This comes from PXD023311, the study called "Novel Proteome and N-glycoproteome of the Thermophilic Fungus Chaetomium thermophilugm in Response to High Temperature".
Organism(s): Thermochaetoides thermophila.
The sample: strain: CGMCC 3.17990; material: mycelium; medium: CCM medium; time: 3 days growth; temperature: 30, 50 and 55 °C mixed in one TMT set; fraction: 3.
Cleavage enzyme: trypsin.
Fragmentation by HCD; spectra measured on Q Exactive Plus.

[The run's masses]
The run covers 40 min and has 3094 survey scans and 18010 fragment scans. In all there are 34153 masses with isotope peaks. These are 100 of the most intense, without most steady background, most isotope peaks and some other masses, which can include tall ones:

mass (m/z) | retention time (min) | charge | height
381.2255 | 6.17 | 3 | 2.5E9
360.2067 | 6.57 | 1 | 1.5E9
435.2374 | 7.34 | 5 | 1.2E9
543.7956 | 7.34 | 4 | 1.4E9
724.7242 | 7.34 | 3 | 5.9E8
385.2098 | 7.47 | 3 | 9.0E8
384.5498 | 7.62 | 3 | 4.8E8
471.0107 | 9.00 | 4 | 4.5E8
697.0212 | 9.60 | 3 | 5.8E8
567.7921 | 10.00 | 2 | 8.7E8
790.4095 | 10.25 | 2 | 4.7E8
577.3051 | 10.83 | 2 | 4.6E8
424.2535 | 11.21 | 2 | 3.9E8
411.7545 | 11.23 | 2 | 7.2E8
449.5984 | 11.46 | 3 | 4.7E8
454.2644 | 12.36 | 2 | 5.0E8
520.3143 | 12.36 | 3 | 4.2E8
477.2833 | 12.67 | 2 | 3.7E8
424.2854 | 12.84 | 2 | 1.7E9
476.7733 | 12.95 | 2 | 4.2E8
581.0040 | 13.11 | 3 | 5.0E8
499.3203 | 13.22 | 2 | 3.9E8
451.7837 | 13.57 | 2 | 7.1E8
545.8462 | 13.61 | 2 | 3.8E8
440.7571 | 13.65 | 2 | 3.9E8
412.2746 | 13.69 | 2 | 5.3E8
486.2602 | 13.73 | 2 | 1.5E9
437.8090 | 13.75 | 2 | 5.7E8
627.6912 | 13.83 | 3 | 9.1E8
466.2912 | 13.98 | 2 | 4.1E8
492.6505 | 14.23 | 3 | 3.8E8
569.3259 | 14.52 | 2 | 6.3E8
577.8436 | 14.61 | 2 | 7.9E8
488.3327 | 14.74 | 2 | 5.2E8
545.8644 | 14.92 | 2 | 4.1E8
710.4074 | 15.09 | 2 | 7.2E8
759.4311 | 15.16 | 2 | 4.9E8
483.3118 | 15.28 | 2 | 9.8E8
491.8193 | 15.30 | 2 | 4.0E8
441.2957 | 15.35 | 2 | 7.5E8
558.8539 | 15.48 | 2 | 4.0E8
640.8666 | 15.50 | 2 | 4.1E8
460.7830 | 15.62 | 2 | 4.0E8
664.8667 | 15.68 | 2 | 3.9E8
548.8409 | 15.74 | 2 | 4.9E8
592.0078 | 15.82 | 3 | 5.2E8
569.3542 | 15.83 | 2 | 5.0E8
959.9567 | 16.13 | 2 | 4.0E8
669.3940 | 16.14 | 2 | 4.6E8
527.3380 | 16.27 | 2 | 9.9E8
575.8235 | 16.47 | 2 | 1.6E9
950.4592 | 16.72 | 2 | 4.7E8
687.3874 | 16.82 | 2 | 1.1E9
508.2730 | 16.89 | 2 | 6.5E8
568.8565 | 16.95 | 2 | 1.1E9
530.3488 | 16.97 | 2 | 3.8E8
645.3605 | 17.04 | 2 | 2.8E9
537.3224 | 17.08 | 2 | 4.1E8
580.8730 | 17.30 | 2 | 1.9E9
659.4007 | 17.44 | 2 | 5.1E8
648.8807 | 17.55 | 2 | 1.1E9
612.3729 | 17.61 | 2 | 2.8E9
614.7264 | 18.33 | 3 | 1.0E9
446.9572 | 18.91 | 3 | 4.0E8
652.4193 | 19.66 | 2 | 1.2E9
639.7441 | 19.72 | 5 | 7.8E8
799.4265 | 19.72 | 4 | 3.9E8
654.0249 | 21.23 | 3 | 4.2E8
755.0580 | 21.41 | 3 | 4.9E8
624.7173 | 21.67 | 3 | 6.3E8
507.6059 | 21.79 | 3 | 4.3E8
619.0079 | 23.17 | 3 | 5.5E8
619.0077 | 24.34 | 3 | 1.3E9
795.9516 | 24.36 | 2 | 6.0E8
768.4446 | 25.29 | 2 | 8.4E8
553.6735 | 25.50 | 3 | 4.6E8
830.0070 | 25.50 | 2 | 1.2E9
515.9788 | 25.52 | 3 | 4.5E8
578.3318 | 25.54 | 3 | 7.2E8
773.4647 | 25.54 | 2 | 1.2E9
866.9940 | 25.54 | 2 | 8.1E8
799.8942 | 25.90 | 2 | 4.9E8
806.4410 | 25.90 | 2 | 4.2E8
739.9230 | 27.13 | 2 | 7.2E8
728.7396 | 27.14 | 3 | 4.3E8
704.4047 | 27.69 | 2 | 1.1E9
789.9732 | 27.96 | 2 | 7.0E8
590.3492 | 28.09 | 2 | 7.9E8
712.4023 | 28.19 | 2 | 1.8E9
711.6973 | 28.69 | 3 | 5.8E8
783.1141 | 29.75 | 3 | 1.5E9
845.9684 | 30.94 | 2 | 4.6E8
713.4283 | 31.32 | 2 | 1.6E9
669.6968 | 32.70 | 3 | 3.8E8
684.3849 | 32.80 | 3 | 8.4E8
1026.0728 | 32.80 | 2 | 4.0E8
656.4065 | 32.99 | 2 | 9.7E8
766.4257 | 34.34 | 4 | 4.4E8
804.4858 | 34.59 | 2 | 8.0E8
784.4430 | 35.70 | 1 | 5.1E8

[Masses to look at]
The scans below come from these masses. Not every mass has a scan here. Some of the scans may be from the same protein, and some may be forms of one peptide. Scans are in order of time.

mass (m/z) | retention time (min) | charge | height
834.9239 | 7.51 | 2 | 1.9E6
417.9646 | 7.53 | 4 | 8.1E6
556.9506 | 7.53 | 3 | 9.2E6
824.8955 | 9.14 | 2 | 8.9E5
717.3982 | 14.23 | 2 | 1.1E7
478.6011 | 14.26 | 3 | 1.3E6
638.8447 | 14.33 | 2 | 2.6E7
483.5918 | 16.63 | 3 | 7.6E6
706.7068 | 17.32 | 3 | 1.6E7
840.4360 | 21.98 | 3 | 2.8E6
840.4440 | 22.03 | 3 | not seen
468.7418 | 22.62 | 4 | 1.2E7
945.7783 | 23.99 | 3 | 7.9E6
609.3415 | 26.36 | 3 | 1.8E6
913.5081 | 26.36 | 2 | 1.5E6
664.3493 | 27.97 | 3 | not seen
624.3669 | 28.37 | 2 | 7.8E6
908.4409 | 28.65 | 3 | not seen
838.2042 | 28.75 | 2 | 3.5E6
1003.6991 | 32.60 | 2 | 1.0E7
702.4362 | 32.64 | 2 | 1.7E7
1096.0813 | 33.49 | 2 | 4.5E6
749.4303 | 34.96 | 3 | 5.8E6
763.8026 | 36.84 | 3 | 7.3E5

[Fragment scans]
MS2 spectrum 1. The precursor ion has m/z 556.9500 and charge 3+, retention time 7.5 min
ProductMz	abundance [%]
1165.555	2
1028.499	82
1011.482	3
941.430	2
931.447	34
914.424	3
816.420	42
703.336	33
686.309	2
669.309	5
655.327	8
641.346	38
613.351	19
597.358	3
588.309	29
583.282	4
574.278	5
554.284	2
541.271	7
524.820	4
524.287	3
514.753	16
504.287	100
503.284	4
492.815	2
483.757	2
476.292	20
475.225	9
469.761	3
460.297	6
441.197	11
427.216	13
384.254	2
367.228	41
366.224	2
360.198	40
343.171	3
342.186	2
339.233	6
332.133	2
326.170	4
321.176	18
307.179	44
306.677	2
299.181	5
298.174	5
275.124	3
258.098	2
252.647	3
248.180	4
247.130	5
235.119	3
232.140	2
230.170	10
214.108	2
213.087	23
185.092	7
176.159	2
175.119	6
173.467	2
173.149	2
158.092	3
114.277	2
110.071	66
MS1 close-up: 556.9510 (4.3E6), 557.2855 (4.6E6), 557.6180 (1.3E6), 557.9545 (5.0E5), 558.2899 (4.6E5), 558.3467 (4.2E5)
Likeliest peptide: [+229.1629]-HHHPDIDLDQGR
Reliability: very high
Source protein: Proteasome subunit beta (CTHT_0065060, G0SG52, Chaetomium thermophilum)
Fragment ions: b2+ (504.287); y9+ (1028.499); imm(H) (110.071); y7+ (816.420); b1+ (367.228); y3+ (360.198); b3+ (641.346); y8+ (931.447); y6+ (703.336); y5+ (588.309); internal-PD (213.087); a2+ (476.292); a3+ (613.351); b3++ (321.176); y9++ (514.753); b5++ (427.216); internal-PDID (441.197); intact tag (230.170); y4+ (475.225); b9++ (655.327); b7++ (541.271); internal-PD-CO (185.092); y1+ (175.119); a1+ (339.233); internal-HH-CO (247.130); y10-H2O++ (574.278); internal-PDIDLD (669.309); internal-PDI (326.170); y10++ (583.282); y3-NH3+ (343.171); internal-HH (275.124); internal-HP (235.119); b2++ (252.647); y1-NH3+ (158.092); y8-NH3+ (914.424); y2+ (232.140); y10+ (1165.555); y3-H2O+ (342.186); b6++ (483.757); internal-PDIDL (554.284); y6-NH3+ (686.309)

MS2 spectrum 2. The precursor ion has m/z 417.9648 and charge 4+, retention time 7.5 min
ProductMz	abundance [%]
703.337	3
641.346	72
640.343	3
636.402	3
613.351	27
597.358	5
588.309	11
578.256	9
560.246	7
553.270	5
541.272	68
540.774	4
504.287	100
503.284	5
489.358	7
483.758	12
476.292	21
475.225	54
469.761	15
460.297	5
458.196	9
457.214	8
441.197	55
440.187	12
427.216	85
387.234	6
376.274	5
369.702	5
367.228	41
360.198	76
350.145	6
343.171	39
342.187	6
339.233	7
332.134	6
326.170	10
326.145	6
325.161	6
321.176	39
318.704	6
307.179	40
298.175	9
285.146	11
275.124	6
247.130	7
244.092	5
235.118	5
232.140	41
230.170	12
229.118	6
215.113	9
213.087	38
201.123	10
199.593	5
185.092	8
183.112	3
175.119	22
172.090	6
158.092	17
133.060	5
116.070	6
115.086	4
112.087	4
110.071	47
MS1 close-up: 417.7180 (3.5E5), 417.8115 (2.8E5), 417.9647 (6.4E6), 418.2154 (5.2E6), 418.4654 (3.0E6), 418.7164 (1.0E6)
The same neutral mass as scan 1, in a different charge state and at about the same time. The peaks in common include that scan's b6++, b7++, y1+, y2+, y3+, y4+, y5+ and y6+.
Likeliest peptide: [+229.1629]-HHHPDIDLDQGR
Reliability: very high
Source protein: Proteasome subunit beta (CTHT_0065060, G0SG52, Chaetomium thermophilum)
Fragment ions: b2+ (504.287); b5++ (427.216); y3+ (360.198); b3+ (641.346); b7++ (541.272); internal-PDID (441.197); y4+ (475.225); imm(H) (110.071); y2+ (232.140); b1+ (367.228); b3++ (321.176); y3-NH3+ (343.171); internal-PD (213.087); a3+ (613.351); y1+ (175.119); a2+ (476.292); y1-NH3+ (158.092); intact tag (230.170); b6++ (483.758); b5+++ (285.146); y5+ (588.309); internal-PDI (326.170); internal-DI-CO (201.123); y4-NH3+ (458.196); y2-NH3+ (215.113); internal-PD-CO (185.092); y4-H2O+ (457.214); a1+ (339.233); internal-HH-CO (247.130); y3-H2O+ (342.187); internal-HH (275.124); y3-NH3++ (172.090); internal-HPD (350.145); internal-DI (229.118); internal-DQ (244.092); internal-HP (235.118); b4++ (369.702); imm(R-NH3) (112.087); y6+ (703.337)

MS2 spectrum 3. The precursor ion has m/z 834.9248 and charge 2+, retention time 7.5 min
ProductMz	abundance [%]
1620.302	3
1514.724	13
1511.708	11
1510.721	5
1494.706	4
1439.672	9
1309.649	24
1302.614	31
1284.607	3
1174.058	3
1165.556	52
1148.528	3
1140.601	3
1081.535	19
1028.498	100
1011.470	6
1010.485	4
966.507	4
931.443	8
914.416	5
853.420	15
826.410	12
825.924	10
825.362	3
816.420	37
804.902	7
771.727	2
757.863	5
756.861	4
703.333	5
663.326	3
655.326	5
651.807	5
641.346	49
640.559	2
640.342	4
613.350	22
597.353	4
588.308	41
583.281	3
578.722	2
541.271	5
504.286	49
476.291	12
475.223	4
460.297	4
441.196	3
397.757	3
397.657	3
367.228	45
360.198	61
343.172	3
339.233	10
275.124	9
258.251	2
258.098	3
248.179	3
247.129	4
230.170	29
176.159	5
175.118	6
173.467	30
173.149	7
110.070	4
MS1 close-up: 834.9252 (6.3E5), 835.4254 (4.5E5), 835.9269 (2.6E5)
The same neutral mass as scan 2, at another charge and at about the same time. The peaks in common include that scan's b2+, b3+, b7++, y1+, y3+, y4+, y5+ and y6+.
Likeliest peptide: [+229.1629]-HHHPDIDLDQGR
Reliability: very high
Source protein: Proteasome subunit beta (CTHT_0065060, G0SG52, Chaetomium thermophilum)
Fragment ions: y9+ (1028.498); y3+ (360.198); y10+ (1165.556); b2+ (504.286); b3+ (641.346); b1+ (367.228); y5+ (588.308); y7+ (816.420); y11+ (1302.614); intact tag (230.170); b9+ (1309.649); a3+ (613.350); b7+ (1081.535); b5+ (853.420); a2+ (476.291); p-NH3++ (826.410); a1+ (339.233); internal-HH (275.124); y8+ (931.443); y9-NH3+ (1011.470); y1+ (175.118); b9++ (655.326); y8-NH3+ (914.416); y6+ (703.333); b7++ (541.271); y11++ (651.807); b6+ (966.507); internal-HH-CO (247.129); imm(H) (110.070); y9-H2O+ (1010.485); y4+ (475.223); y3-NH3+ (343.172); y11-H2O+ (1284.607); y10-NH3+ (1148.528); y10++ (583.281); internal-PDID (441.196)

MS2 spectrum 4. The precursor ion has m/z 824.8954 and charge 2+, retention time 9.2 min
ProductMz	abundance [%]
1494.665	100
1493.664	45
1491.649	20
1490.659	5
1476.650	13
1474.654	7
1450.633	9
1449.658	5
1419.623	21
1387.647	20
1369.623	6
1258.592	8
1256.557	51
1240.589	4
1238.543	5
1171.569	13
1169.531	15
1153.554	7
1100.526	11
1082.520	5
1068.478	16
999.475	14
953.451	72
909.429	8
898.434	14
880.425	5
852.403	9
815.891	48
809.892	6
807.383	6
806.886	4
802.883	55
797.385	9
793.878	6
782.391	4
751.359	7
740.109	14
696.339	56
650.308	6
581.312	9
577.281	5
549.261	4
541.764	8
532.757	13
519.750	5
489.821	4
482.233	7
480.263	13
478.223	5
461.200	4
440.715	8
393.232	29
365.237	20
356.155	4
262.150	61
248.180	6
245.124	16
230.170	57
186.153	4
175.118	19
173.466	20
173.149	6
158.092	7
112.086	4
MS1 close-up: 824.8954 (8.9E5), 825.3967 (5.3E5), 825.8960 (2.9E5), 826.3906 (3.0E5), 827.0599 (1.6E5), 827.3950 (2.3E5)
Likeliest peptide: [+229.1629]-YSTDTTTTASESR
Reliability: very high
Source protein: Putative amino acid transporter protein (CTHT_0013620, G0S1H5, Chaetomium thermophilum)
Fragment ions: y9+ (953.451); y2+ (262.150); intact tag (230.170); b4+ (696.339); y12+ (1256.557); p-H2O++ (815.891); b1+ (393.232); b11+ (1387.647); a1+ (365.237); y1+ (175.118); y2-NH3+ (245.124); y10+ (1068.478); y11+ (1169.531); b7+ (999.475); b6+ (898.434); b9+ (1171.569); b2+ (480.263); b8+ (1100.526); b3+ (581.312); b5+ (797.385); y8+ (852.403); b10+ (1258.592); y7+ (751.359); y1-NH3+ (158.092); b9-H2O+ (1153.554); b11-H2O+ (1369.623); y6+ (650.308); b8-H2O+ (1082.520); b6-H2O+ (880.425); y12-H2O+ (1238.543); y4+ (478.223); b10-H2O+ (1240.589); imm(R-NH3) (112.086); y5+ (549.261); y4-NH3+ (461.200)

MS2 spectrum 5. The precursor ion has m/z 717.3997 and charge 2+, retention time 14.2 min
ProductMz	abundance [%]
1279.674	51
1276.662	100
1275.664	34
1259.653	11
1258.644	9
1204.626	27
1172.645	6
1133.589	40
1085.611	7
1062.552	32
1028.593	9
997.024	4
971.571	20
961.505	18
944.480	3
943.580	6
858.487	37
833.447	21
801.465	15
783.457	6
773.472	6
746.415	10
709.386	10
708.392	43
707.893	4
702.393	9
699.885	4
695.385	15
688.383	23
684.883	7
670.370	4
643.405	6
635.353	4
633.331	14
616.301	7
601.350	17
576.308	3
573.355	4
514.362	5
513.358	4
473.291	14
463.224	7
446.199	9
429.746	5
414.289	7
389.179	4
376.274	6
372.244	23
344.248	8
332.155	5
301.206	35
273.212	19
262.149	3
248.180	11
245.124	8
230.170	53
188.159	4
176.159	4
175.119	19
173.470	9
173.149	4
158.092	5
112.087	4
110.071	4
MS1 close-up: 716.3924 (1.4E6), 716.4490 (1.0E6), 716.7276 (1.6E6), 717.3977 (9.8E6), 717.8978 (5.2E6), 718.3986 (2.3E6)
Likeliest peptide: [+229.1629]-AATQSLGLGGSSR
Reliability: very high
Source protein: Membrane protein TMS1 (CTHT_0034250, G0S656, Chaetomium thermophilum)
Fragment ions: intact tag (230.170); p-H2O++ (708.392); y12+ (1133.589); b7+ (858.487); b1+ (301.206); y11+ (1062.552); b5+ (688.383); b2+ (372.244); y9+ (833.447); b8+ (971.571); a1+ (273.212); y1+ (175.119); y10+ (961.505); b4+ (601.350); b6+ (801.465); y7+ (633.331); b3+ (473.291); y8+ (746.415); b9+ (1028.593); y5-NH3+ (446.199); y2-NH3+ (245.124); a2+ (344.248); y5+ (463.224); y7-NH3+ (616.301); b10+ (1085.611); a6+ (773.472); b11+ (1172.645); b6-H2O+ (783.457); a8+ (943.580); y1-NH3+ (158.092); y3-NH3+ (332.155); b5-H2O+ (670.370); imm(R-NH3) (112.087); y4-NH3+ (389.179); a4+ (573.355); y10-NH3+ (944.480); y6+ (576.308); y2+ (262.149)

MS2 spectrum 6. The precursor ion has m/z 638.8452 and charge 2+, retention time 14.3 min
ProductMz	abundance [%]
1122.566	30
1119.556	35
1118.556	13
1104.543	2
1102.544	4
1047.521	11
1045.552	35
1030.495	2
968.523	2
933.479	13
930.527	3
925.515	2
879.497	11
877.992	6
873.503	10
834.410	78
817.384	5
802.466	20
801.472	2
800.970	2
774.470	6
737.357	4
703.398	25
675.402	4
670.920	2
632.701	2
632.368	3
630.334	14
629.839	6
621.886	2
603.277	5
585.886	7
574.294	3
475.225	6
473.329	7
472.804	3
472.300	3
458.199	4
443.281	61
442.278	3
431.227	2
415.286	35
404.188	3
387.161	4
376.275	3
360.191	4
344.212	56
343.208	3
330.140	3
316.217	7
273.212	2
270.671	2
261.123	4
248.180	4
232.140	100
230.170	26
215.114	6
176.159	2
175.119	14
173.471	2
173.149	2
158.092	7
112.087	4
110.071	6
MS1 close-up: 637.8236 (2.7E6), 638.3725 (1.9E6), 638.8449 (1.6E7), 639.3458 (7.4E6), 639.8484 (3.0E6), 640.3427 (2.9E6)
Likeliest peptide: [+229.1629]-NVPYVAGDGR
Reliability: very high
Source protein: Gamma subunit-like protein (CTHT_0045210, G0S9B3, Chaetomium thermophilum)
Fragment ions: y2+ (232.140); y8+ (834.410); b2+ (443.281); b1+ (344.212); a2+ (415.286); b8+ (1045.552); intact tag (230.170); b4+ (703.398); b5+ (802.466); y1+ (175.119); p-NH3++ (630.334); y9+ (933.479); b6+ (873.503); y1-NH3+ (158.092); a1+ (316.217); y2-NH3+ (215.114); a5+ (774.470); p-H2O++ (629.839); y5+ (475.225); internal-PYVAGD (603.277); y8-NH3+ (817.384); a4+ (675.402); internal-VPY (360.191); y4-NH3+ (387.161); internal-PY (261.123); y7+ (737.357); y5-NH3+ (458.199); imm(R-NH3) (112.087); y6+ (574.294); b7+ (930.527); y3-NH3+ (330.140); y4+ (404.188); internal-PYVA (431.227)

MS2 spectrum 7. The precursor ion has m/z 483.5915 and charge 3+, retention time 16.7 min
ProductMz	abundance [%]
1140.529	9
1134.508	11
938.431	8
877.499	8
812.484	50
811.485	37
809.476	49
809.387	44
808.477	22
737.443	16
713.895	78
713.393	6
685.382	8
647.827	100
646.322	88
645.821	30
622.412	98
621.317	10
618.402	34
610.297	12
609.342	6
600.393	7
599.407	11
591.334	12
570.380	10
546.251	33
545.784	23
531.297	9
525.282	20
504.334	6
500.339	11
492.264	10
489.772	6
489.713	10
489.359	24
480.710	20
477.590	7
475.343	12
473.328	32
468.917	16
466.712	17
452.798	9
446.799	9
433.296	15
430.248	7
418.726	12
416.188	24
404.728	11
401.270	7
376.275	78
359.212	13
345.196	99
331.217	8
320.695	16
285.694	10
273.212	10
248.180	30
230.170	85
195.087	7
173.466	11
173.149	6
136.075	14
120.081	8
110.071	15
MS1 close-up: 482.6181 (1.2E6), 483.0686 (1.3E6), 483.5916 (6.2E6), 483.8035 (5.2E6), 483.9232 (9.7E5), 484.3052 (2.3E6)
Likeliest peptide: no peptide assigned

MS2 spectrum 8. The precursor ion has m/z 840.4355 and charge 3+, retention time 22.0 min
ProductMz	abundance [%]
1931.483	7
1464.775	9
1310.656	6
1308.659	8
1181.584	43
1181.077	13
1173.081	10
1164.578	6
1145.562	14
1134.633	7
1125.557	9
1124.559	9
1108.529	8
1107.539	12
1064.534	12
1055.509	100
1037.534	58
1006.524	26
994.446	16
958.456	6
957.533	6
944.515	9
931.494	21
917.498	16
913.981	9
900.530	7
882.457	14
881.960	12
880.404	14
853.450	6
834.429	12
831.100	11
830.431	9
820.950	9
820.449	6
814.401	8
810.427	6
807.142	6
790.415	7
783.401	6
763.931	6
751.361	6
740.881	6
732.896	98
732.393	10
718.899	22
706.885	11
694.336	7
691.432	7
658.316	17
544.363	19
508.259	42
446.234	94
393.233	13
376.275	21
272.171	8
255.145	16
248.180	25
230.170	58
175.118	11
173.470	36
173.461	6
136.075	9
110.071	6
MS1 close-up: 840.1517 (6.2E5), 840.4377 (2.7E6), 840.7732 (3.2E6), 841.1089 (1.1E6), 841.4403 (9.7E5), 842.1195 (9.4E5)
Likeliest peptide: [+229.1629]-YDWGENLK[+229.1629]PGSGVPDSSPR
Reliability: very high
Source protein: Putative chitin synthase regulatory factor (CTHT_0059700, G0SEU1, Chaetomium thermophilum)
Fragment ions: y11+ (1055.509); b8++ (732.896); y4+ (446.234); intact tag (230.170); b15++ (1037.534); b2+ (508.259); y17++ (1006.524); b13++ (931.494); y6+ (658.316); y2-NH3+ (255.145); b6+ (994.446); b5+ (880.404); b12++ isotope (882.457); b1+ (393.233); p-H2O+++ (834.429); b12++ (881.960); b7+ (1107.539); y1+ (175.118); y12++ (706.885); b18++ (1173.081); b17++ (1124.559); imm(Y) (136.075); y14++ isotope (820.950); b8+ (1464.775); y8+ (814.401); y2+ (272.171); b3+ (694.336); y14++ (820.449); y10+ (958.456); b18-NH3++ (1164.578); b4+ (751.361); b11++ (853.450)

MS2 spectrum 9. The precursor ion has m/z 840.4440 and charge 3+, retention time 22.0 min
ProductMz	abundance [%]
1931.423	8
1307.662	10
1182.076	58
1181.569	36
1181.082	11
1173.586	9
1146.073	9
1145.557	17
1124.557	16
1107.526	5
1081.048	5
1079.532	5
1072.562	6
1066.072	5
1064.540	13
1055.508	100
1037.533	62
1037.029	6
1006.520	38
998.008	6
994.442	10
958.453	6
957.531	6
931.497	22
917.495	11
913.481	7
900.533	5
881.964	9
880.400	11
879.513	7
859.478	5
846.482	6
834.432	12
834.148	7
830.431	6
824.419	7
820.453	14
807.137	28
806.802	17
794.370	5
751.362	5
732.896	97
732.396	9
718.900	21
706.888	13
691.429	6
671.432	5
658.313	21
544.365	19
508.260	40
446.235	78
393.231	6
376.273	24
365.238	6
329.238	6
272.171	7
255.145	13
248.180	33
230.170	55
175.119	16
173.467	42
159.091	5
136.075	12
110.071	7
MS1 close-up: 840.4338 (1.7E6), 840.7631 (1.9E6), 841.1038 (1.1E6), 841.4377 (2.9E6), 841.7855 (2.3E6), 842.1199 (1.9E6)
The same precursor as scan 8 and at about the same time. Shared peaks include scan 8's y2+, y4+, y6+, y10+, y11+, y12++, y14++ and y17++.
Likeliest peptide: [+229.1629]-YDWGENLK[+229.1629]PGSGVPDSSPR
Reliability: high
Source protein: Putative chitin synthase regulatory factor (CTHT_0059700, G0SEU1, Chaetomium thermophilum)
Fragment ions: y11+ (1055.508); b8++ (732.896); y4+ (446.235); b15++ (1037.533); intact tag (230.170); b2+ (508.260); y17++ (1006.520); b13++ (931.497); y6+ (658.313); y1+ (175.119); b17++ (1124.557); y14++ (820.453); y12++ (706.888); y2-NH3+ (255.145); imm(Y) (136.075); p-H2O+++ (834.432); b5+ (880.400); b6+ (994.442); b12++ (881.964); y16++ (913.481); y2+ (272.171); b1+ (393.231); y17-NH3++ (998.008); a1+ (365.238); y10+ (958.453); imm(W) (159.091); b16++ (1081.048); b4+ (751.362); a7+ (1079.532); b7+ (1107.526)

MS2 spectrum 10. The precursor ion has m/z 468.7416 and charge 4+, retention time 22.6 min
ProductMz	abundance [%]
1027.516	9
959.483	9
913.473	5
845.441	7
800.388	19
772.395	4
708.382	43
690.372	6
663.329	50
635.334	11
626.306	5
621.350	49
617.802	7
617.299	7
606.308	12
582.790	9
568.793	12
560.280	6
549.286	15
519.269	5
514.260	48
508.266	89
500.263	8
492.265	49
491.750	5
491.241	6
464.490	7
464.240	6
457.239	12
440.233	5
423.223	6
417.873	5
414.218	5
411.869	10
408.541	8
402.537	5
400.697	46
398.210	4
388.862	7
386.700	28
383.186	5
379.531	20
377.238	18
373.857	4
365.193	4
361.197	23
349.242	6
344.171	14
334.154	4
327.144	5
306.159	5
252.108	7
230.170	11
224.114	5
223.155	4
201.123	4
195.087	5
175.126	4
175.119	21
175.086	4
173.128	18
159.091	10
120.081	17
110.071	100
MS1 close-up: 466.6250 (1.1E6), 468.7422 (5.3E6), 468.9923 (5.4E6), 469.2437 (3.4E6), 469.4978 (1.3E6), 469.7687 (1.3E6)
Likeliest peptide: none found

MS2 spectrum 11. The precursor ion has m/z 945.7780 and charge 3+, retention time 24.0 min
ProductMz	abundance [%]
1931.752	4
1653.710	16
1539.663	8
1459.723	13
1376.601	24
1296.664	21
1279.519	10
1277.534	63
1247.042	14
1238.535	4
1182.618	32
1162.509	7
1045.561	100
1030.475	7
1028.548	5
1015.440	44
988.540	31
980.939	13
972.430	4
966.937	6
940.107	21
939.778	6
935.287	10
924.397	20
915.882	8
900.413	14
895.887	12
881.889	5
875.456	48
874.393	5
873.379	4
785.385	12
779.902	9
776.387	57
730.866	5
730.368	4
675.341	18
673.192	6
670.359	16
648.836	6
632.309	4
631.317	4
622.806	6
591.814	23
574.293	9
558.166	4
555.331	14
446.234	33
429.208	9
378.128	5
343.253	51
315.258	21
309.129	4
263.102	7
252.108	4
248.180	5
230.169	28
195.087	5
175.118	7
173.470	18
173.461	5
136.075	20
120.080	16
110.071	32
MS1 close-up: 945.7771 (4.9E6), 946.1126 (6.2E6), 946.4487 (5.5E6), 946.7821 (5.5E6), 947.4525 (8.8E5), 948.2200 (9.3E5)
Likeliest peptide: [+229.1629]-LPDDDDDFDVYNHGLVTTQPSSR
Reliability: very high
Source protein: Membrane protein TMS1 (CTHT_0034250, G0S656, Chaetomium thermophilum)
Fragment ions: y10+ (1045.561); b9+ (1277.534); y7+ (776.387); b1+ (343.253); y8+ (875.456); b7+ (1015.440); y4+ (446.234); y11+ (1182.618); imm(H) (110.071); y9+ (988.540); intact tag (230.169); b10+ (1376.601); y11++ (591.814); p-NH3+++ (940.107); y12+ (1296.664); a1+ (315.258); b14++ (924.397); imm(Y) (136.075); y6+ (675.341); imm(F) (120.080); b4+ (670.359); b12+ (1653.710); y22++ (1247.042); b3+ (555.331); b6+ (900.413); y13+ (1459.723); b15++ (980.939); b13++ (895.887); b5+ (785.385); y14++ (779.902); y4-NH3+ (429.208); y5+ (574.293); b11+ (1539.663); b14-NH3++ (915.882); b16++ (1030.475); b8+ (1162.509); y1+ (175.118); internal-DF (263.102); internal-PDDDDD (673.192); p-H2O+++ (939.778); y12++ (648.836); internal-HG (195.087); internal-DDF (378.128); y13++ isotope (730.866); internal-PDDDD (558.166); b15-NH3++ (972.430); y22-NH3++ (1238.535); y13++ (730.368); internal-NH (252.108); internal-NHG (309.129)

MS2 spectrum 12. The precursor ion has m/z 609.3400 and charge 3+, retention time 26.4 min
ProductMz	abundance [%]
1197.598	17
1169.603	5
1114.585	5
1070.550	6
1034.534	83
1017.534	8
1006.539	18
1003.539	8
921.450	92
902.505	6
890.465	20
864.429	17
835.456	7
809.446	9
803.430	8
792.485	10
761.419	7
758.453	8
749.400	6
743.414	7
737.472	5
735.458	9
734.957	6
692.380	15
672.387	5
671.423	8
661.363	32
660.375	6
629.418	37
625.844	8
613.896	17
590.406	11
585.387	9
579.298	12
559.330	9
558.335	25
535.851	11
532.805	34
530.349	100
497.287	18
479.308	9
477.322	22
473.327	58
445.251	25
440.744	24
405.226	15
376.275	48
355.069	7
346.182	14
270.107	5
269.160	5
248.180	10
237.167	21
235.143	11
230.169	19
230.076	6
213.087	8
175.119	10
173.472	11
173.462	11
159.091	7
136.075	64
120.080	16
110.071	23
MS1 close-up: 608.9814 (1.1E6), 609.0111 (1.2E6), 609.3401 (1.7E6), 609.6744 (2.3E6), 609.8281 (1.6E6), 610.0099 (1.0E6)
Likeliest peptide: [+229.1629]-YEGLGDGLYVGPK[+229.1629]
Reliability: very high
Source protein: Uncharacterized protein (CTHT_0007220, G0RYM5, Chaetomium thermophilum)
Fragment ions: y3+ (530.349); b7+ (921.450); b8+ (1034.534); imm(Y) (136.075); y2+ (473.327); y1+ (376.275); y4+ (629.418); y2++ (237.167); intact tag (230.169); a8+ (1006.539); b9+ (1197.598); b6+ (864.429); b4+ (692.380); b3+ (579.298); y5+ (792.485); b5+ (749.400); internal-GDG (230.076); a9+ (1169.603)

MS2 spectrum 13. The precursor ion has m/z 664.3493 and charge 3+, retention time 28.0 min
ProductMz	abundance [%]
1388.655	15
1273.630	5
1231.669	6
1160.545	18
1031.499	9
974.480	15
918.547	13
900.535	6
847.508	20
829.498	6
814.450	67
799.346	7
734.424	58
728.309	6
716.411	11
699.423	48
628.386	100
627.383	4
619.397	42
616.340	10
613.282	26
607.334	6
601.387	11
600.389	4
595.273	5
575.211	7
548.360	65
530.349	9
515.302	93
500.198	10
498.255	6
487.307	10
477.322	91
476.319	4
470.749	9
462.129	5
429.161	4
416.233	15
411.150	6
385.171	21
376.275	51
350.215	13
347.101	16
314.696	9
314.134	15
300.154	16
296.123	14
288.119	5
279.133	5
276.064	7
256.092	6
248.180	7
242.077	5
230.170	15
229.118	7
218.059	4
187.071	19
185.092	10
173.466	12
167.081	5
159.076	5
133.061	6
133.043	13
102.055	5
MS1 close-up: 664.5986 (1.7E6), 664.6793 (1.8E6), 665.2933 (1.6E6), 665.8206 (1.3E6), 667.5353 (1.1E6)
Likeliest peptide: none found

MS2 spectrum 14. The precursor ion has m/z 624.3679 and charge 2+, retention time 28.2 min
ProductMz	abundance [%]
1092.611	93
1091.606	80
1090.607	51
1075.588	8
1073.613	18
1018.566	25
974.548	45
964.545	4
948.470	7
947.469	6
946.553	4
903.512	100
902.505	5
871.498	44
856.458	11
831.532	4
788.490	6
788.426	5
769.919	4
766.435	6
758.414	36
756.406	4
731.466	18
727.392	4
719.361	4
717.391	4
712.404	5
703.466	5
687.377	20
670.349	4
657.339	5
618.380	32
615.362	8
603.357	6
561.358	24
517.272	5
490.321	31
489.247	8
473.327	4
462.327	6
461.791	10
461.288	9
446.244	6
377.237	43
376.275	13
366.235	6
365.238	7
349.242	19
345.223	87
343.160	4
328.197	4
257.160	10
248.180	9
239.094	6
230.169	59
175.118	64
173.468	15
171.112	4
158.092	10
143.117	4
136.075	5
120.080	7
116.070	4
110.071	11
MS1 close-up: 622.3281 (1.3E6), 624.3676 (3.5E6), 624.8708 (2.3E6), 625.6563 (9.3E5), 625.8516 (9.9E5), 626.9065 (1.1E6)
Likeliest peptide: [+229.1629]-FLAGLGDAVR
Reliability: very high
Source protein: RING-type domain-containing protein (CTHT_0064260, G0SEM3, Chaetomium thermophilum)
Fragment ions: b7+ (903.512); y3+ (345.223); y1+ (175.118); intact tag (230.169); b8+ (974.548); y9+ (871.498); b1+ (377.237); y8+ (758.414); b4+ (618.380); b2+ (490.321); b3+ (561.358); y7+ (687.377); a1+ (349.242); b9+ (1073.613); b5+ (731.466); y1-NH3+ (158.092); y2-NH3+ (257.160); p-H2O++ (615.362); imm(F) (120.080); a2+ (462.327); b6+ (788.490); y5+ (517.272); a5+ (703.466); y3-NH3+ (328.197); internal-GL (171.112); internal-GL-CO (143.117); a8+ (946.553); internal-GLGD (343.160); y7-NH3+ (670.349)

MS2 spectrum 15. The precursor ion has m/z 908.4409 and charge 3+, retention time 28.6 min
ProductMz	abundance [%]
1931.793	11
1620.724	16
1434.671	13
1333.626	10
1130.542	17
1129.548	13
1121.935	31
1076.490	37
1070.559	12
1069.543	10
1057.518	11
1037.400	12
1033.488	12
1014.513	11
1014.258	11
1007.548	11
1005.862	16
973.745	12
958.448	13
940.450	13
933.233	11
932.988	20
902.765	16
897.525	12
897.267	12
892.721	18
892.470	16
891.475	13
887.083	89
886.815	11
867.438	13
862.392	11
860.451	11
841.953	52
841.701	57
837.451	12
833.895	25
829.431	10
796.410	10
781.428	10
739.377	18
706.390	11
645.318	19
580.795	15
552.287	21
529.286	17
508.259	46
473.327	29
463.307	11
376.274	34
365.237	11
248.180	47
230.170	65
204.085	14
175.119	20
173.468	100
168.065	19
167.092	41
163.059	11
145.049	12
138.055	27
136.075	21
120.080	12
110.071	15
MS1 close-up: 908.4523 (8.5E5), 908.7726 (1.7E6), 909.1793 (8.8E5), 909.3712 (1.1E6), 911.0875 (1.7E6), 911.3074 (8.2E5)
Likeliest peptide: [+229.1629]-TTFTTQH[+57.0215]GETFEVNWEAPWR
Reliability: moderate
Source protein: Probable lysine--tRNA ligase, cytoplasmic (CTHT_0044380, G0S934, Chaetomium thermophilum), if the peptide is right
Fragment ions: intact tag (230.170); b12++ (833.895); b7++ (552.287); y1+ (175.119); b9++ (645.318); y4+ (529.286); y13+ (1620.724); p-NH3+++ (902.765); imm(H) (110.071); b8++ (580.795); y7+ (958.448); y11+ (1434.671); b14++ (940.450); b6-H2O+ (891.475); b15++ (1033.488); imm(F) (120.080); y8+ (1057.518); y10+ (1333.626); b5+ (781.428)

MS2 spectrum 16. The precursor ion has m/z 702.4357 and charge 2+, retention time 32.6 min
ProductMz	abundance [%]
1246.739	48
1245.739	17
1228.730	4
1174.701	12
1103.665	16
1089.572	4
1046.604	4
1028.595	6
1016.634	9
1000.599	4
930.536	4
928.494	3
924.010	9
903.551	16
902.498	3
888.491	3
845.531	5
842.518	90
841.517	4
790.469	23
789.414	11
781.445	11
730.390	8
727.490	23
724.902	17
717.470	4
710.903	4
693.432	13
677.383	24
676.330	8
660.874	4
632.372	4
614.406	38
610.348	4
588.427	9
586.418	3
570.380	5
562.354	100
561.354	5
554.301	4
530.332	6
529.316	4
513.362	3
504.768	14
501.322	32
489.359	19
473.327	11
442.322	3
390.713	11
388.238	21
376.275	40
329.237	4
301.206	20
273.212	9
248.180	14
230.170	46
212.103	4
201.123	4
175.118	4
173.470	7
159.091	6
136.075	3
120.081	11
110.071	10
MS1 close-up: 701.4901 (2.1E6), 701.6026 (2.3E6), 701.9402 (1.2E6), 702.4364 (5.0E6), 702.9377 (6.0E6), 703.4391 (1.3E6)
Likeliest peptide: [+229.1629]-ASLLLDWK[+229.1629]
Reliability: very high
Source protein: sterol 22-desaturase (CTHT_0029760, G0S8G1, Chaetomium thermophilum)
Fragment ions: y2+ (562.354); b6+ (842.518); intact tag (230.170); y1+ (376.275); b4+ (614.406); b3+ (501.322); y3+ (677.383); y4+ (790.469); b5+ (727.490); b2+ (388.238); b1+ (301.206); y5+ (903.551); y7+ (1103.665); p-H2O++ (693.432); a3+ (473.327); a1+ (273.212); y6+ (1016.634); imm(W) (159.091); b7+ (1028.595); internal-SL (201.123); a7+ (1000.599)

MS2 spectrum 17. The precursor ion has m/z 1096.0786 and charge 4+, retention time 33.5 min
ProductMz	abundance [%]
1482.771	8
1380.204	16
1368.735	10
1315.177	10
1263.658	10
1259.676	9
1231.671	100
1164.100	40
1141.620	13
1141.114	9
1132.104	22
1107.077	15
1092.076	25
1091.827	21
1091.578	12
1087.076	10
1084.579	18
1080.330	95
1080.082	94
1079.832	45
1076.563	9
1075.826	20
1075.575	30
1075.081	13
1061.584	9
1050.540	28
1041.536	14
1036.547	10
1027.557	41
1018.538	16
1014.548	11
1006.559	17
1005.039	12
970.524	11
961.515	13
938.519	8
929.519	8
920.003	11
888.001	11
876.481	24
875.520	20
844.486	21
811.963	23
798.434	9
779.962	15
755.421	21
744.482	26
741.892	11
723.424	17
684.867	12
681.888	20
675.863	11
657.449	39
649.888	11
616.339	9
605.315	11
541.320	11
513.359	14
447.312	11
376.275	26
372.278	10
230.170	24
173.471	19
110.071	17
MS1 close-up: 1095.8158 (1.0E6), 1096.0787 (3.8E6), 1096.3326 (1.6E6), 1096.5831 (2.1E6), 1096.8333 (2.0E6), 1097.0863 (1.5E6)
Likeliest peptide: [+229.1629]-M[+15.9949]IDK[+229.1629]LTGEFIESTC[+57.0215]INPTFILNHPQMMSPLAK[+229.1629] at M+1
Reliability: very high
Source protein: Probable lysine--tRNA ligase, cytoplasmic (CTHT_0044380, G0S934, Chaetomium thermophilum)
Fragment ions: y9+ (1231.671); p-CH4SO++++ 2nd isotope (1080.330); p-CH4SO++++ isotope (1080.082); p-CH4SO++++ (1079.832); y16++ (1027.557); b16++ (1164.100); y4+ (657.449); y17-H2O++ (1075.575); b14++ (1050.540); y5+ (744.482); y1+ (376.275); p-NH3++++ 2nd isotope (1092.076); intact tag (230.170); b11++ (876.481); b10++ (811.963); b9++ (755.421); p-NH3++++ isotope (1091.827); y6+ (875.520); b8++ (681.888); y17++ (1084.579); imm(H) (110.071); y7+ (1006.559); b15++ (1107.077); b14-H2O++ (1041.536); y18++ isotope (1141.620); b13-H2O++ (961.515); y10++ (684.867); p-NH3++++ (1091.578); y10-H2O++ (675.863); y11++ (741.892); b3-CH4SO+ (541.320); y2+ (447.312); b3+ (605.315); b12++ (920.003); b13++ (970.524); y21++ (1315.177); y10+ (1368.735); y9++ (616.339); y12++ (798.434); y18++ (1141.114); y11+ (1482.771)

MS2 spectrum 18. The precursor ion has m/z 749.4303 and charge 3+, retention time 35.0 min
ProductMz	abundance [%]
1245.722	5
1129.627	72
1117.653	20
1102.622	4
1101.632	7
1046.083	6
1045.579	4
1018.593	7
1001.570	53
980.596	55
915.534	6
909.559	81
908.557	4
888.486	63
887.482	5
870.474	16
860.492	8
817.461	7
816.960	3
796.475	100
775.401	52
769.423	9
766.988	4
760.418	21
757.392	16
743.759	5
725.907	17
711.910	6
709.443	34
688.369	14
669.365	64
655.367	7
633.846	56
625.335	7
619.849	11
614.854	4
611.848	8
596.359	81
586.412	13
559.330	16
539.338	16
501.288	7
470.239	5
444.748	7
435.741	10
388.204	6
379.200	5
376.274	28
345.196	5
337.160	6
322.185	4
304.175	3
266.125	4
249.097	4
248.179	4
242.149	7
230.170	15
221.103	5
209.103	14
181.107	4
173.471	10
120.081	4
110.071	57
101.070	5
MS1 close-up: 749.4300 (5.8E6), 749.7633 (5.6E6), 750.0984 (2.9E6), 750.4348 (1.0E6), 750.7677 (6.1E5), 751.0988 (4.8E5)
Likeliest peptide: [+229.1629]-DTLESIIQHAISIGYK[+229.1629]
Reliability: very high
Source protein: Histidinol-phosphatase (CTHT_0038850, G0S3U1, Chaetomium thermophilum)
Fragment ions: y5+ (796.475); y3+ (596.359); y6+ (909.559); b8+ (1129.627); b10++ (669.365); b6+ (888.486); imm(H) (110.071); b9++ (633.846); y7+ (980.596); b7+ (1001.570); b5+ (775.401); y4+ (709.443); y1+ (376.274); b12-H2O++ (760.418); y8+ (1117.653); b11++ (725.907); y2+ (539.338); b3+ (559.330); b6-H2O+ (870.474); b5-H2O+ (757.392); intact tag (230.170); b4+ (688.369); internal-HA (209.103); b12++ (769.423); a6+ (860.492); a8+ (1101.632); b9-NH3++ (625.335); internal-IQ (242.149); internal-QHA (337.160); y9+ (1245.722); imm(Q) (101.070); p-NH3+++ (743.759); b1+ (345.196); internal-HAI (322.185); internal-QH (266.125); internal-HA-CO (181.107); b13-H2O++ (816.960)

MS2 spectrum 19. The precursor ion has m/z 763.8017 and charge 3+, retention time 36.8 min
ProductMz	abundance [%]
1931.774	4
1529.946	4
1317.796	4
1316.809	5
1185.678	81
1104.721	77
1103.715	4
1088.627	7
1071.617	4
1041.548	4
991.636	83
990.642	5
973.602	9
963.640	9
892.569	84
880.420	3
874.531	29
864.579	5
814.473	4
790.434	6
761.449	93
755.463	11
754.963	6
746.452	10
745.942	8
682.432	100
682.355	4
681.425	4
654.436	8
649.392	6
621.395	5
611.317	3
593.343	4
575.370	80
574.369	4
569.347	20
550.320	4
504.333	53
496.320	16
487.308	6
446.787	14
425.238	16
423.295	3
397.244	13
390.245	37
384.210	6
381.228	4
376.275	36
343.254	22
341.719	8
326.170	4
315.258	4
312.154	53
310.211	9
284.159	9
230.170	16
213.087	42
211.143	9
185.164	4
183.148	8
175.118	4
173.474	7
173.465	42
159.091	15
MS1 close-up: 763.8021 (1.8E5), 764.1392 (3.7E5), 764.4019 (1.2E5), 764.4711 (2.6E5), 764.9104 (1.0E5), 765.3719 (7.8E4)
Likeliest peptide: [+229.1629]-IPELPLVIPDVIWAQK[+229.1629]
Reliability: very high
Source protein: ABC1 atypical kinase-like domain-containing protein (CTHT_0062970, G0SE96, Chaetomium thermophilum)
Fragment ions: b4+ (682.432); y4+ (761.449); b6+ (892.569); b7+ (991.636); y8+ (1185.678); y3+ (575.370); b8+ (1104.721); internal-PDV (312.154); y2+ (504.333); internal-PD (213.087); y1+ (376.275); y5+ (874.531); b1+ (343.254); b3+ (569.347); internal-VIPD (425.238); intact tag (230.170); imm(W) (159.091); internal-LP (211.143); internal-PLV (310.211); a7+ (963.640); y6+ (973.602); internal-LP-CO (183.148); a4+ (654.436); y7+ (1088.627); internal-PELPLV (649.392); y6++ (487.308); b10+ (1316.809); a6+ (864.579); internal-PDVIWA (682.355); y4++ (381.228); y8++ (593.343); internal-IPD (326.170); a1+ (315.258); internal-PELPL (550.320); internal-PDVIW (611.317); internal-LPLV (423.295)

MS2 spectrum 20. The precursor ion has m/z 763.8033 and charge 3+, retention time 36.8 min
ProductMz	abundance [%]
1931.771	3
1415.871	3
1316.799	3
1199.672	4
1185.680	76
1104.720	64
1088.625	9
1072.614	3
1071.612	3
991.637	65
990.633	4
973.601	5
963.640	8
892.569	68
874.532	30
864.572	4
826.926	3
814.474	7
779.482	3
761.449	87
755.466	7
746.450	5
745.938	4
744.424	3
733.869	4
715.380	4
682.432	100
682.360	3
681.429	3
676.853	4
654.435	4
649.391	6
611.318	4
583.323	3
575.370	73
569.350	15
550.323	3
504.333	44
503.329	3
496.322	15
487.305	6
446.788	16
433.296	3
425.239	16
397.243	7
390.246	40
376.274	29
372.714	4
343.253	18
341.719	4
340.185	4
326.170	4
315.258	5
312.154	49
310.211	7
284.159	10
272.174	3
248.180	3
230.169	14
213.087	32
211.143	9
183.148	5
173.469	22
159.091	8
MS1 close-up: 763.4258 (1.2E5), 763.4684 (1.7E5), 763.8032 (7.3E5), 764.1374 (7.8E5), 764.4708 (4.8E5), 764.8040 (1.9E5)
The same precursor as scan 19 and at about the same time. Recurring here: scan 19's y2+, y3+, y4+, y5+, y6+, y6++, y7+ and y8+.
Likeliest peptide: [+229.1629]-IPELPLVIPDVIWAQK[+229.1629]
Reliability: very high
Source protein: ABC1 atypical kinase-like domain-containing protein (CTHT_0062970, G0SE96, Chaetomium thermophilum)
Fragment ions: b4+ (682.432); y4+ (761.449); y8+ (1185.680); y3+ (575.370); b6+ (892.569); b7+ (991.637); b8+ (1104.720); internal-PDV (312.154); y2+ (504.333); internal-PD (213.087); y5+ (874.532); y1+ (376.274); b1+ (343.253); internal-VIPD (425.239); b3+ (569.350); intact tag (230.169); internal-LP (211.143); y7+ (1088.625); imm(W) (159.091); a7+ (963.640); internal-PLV (310.211); y6++ (487.305); internal-PELPLV (649.391); y6+ (973.601); a1+ (315.258); internal-LP-CO (183.148); internal-PEL (340.185); internal-IPD (326.170); a6+ (864.572); internal-PDVIW (611.318); y4-NH3++ (372.714); a4+ (654.435); y4-NH3+ (744.424); internal-PELPL (550.323); b10+ (1316.799); b5+ (779.482); b11+ (1415.871)

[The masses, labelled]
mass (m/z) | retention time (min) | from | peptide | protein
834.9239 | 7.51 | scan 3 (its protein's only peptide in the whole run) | [+229.1629]-HHHPDIDLDQGR | Proteasome subunit beta (G0SG52) (rests on one peptide)
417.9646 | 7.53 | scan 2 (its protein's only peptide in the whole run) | [+229.1629]-HHHPDIDLDQGR | Proteasome subunit beta (G0SG52) (rests on one peptide)
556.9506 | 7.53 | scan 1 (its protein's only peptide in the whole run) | [+229.1629]-HHHPDIDLDQGR | Proteasome subunit beta (G0SG52) (rests on one peptide)
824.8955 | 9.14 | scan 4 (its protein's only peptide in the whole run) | [+229.1629]-YSTDTTTTASESR | Putative amino acid transporter protein (G0S1H5) (rests on one peptide)
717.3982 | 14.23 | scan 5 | [+229.1629]-AATQSLGLGGSSR | Membrane protein TMS1 (G0S656)
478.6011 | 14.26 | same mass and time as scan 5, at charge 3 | [+229.1629]-AATQSLGLGGSSR | Membrane protein TMS1 (G0S656)
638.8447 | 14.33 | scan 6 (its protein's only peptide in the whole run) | [+229.1629]-NVPYVAGDGR | Gamma subunit-like protein (G0S9B3) (rests on one peptide)
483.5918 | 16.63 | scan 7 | not assigned | -
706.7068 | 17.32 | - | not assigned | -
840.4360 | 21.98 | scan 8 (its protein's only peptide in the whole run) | [+229.1629]-YDWGENLK[+229.1629]PGSGVPDSSPR | Putative chitin synthase regulatory factor (G0SEU1) (rests on one peptide)
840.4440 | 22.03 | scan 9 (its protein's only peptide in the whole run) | [+229.1629]-YDWGENLK[+229.1629]PGSGVPDSSPR | Putative chitin synthase regulatory factor (G0SEU1) (rests on one peptide)
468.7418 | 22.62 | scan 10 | not assigned | -
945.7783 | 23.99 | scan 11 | [+229.1629]-LPDDDDDFDVYNHGLVTTQPSSR | Membrane protein TMS1 (G0S656)
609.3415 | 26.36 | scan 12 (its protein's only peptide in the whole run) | [+229.1629]-YEGLGDGLYVGPK[+229.1629] | Uncharacterized protein (G0RYM5) (rests on one peptide)
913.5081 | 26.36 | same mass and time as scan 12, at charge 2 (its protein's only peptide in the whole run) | [+229.1629]-YEGLGDGLYVGPK[+229.1629] | Uncharacterized protein (G0RYM5) (rests on one peptide)
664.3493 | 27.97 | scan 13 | not assigned | -
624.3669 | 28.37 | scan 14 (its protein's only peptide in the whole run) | [+229.1629]-FLAGLGDAVR | RING-type domain-containing protein (G0SEM3) (rests on one peptide)
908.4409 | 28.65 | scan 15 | [+229.1629]-TTFTTQH[+57.0215]GETFEVNWEAPWR (uncertain) | Probable lysine--tRNA ligase, cytoplasmic (G0S934), if the peptide is right
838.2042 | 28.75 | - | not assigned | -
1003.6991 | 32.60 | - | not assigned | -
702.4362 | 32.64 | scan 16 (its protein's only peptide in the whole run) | [+229.1629]-ASLLLDWK[+229.1629] | sterol 22-desaturase (G0S8G1) (rests on one peptide)
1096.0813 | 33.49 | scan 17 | [+229.1629]-M[+15.9949]IDK[+229.1629]LTGEFIESTC[+57.0215]INPTFILNHPQMMSPLAK[+229.1629] at M+1 | Probable lysine--tRNA ligase, cytoplasmic (G0S934)
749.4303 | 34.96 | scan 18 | [+229.1629]-DTLESIIQHAISIGYK[+229.1629] | Histidinol-phosphatase (G0S3U1)
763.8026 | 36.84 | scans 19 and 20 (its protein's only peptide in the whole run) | [+229.1629]-IPELPLVIPDVIWAQK[+229.1629] | ABC1 atypical kinase-like domain-containing protein (G0SE96) (rests on one peptide)

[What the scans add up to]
- Scans 5 and 11: 2 peptides of Membrane protein TMS1 (CTHT_0034250, G0S656, Chaetomium thermophilum). These scans cover residues 265-277 and 282-304 of its 427 residues.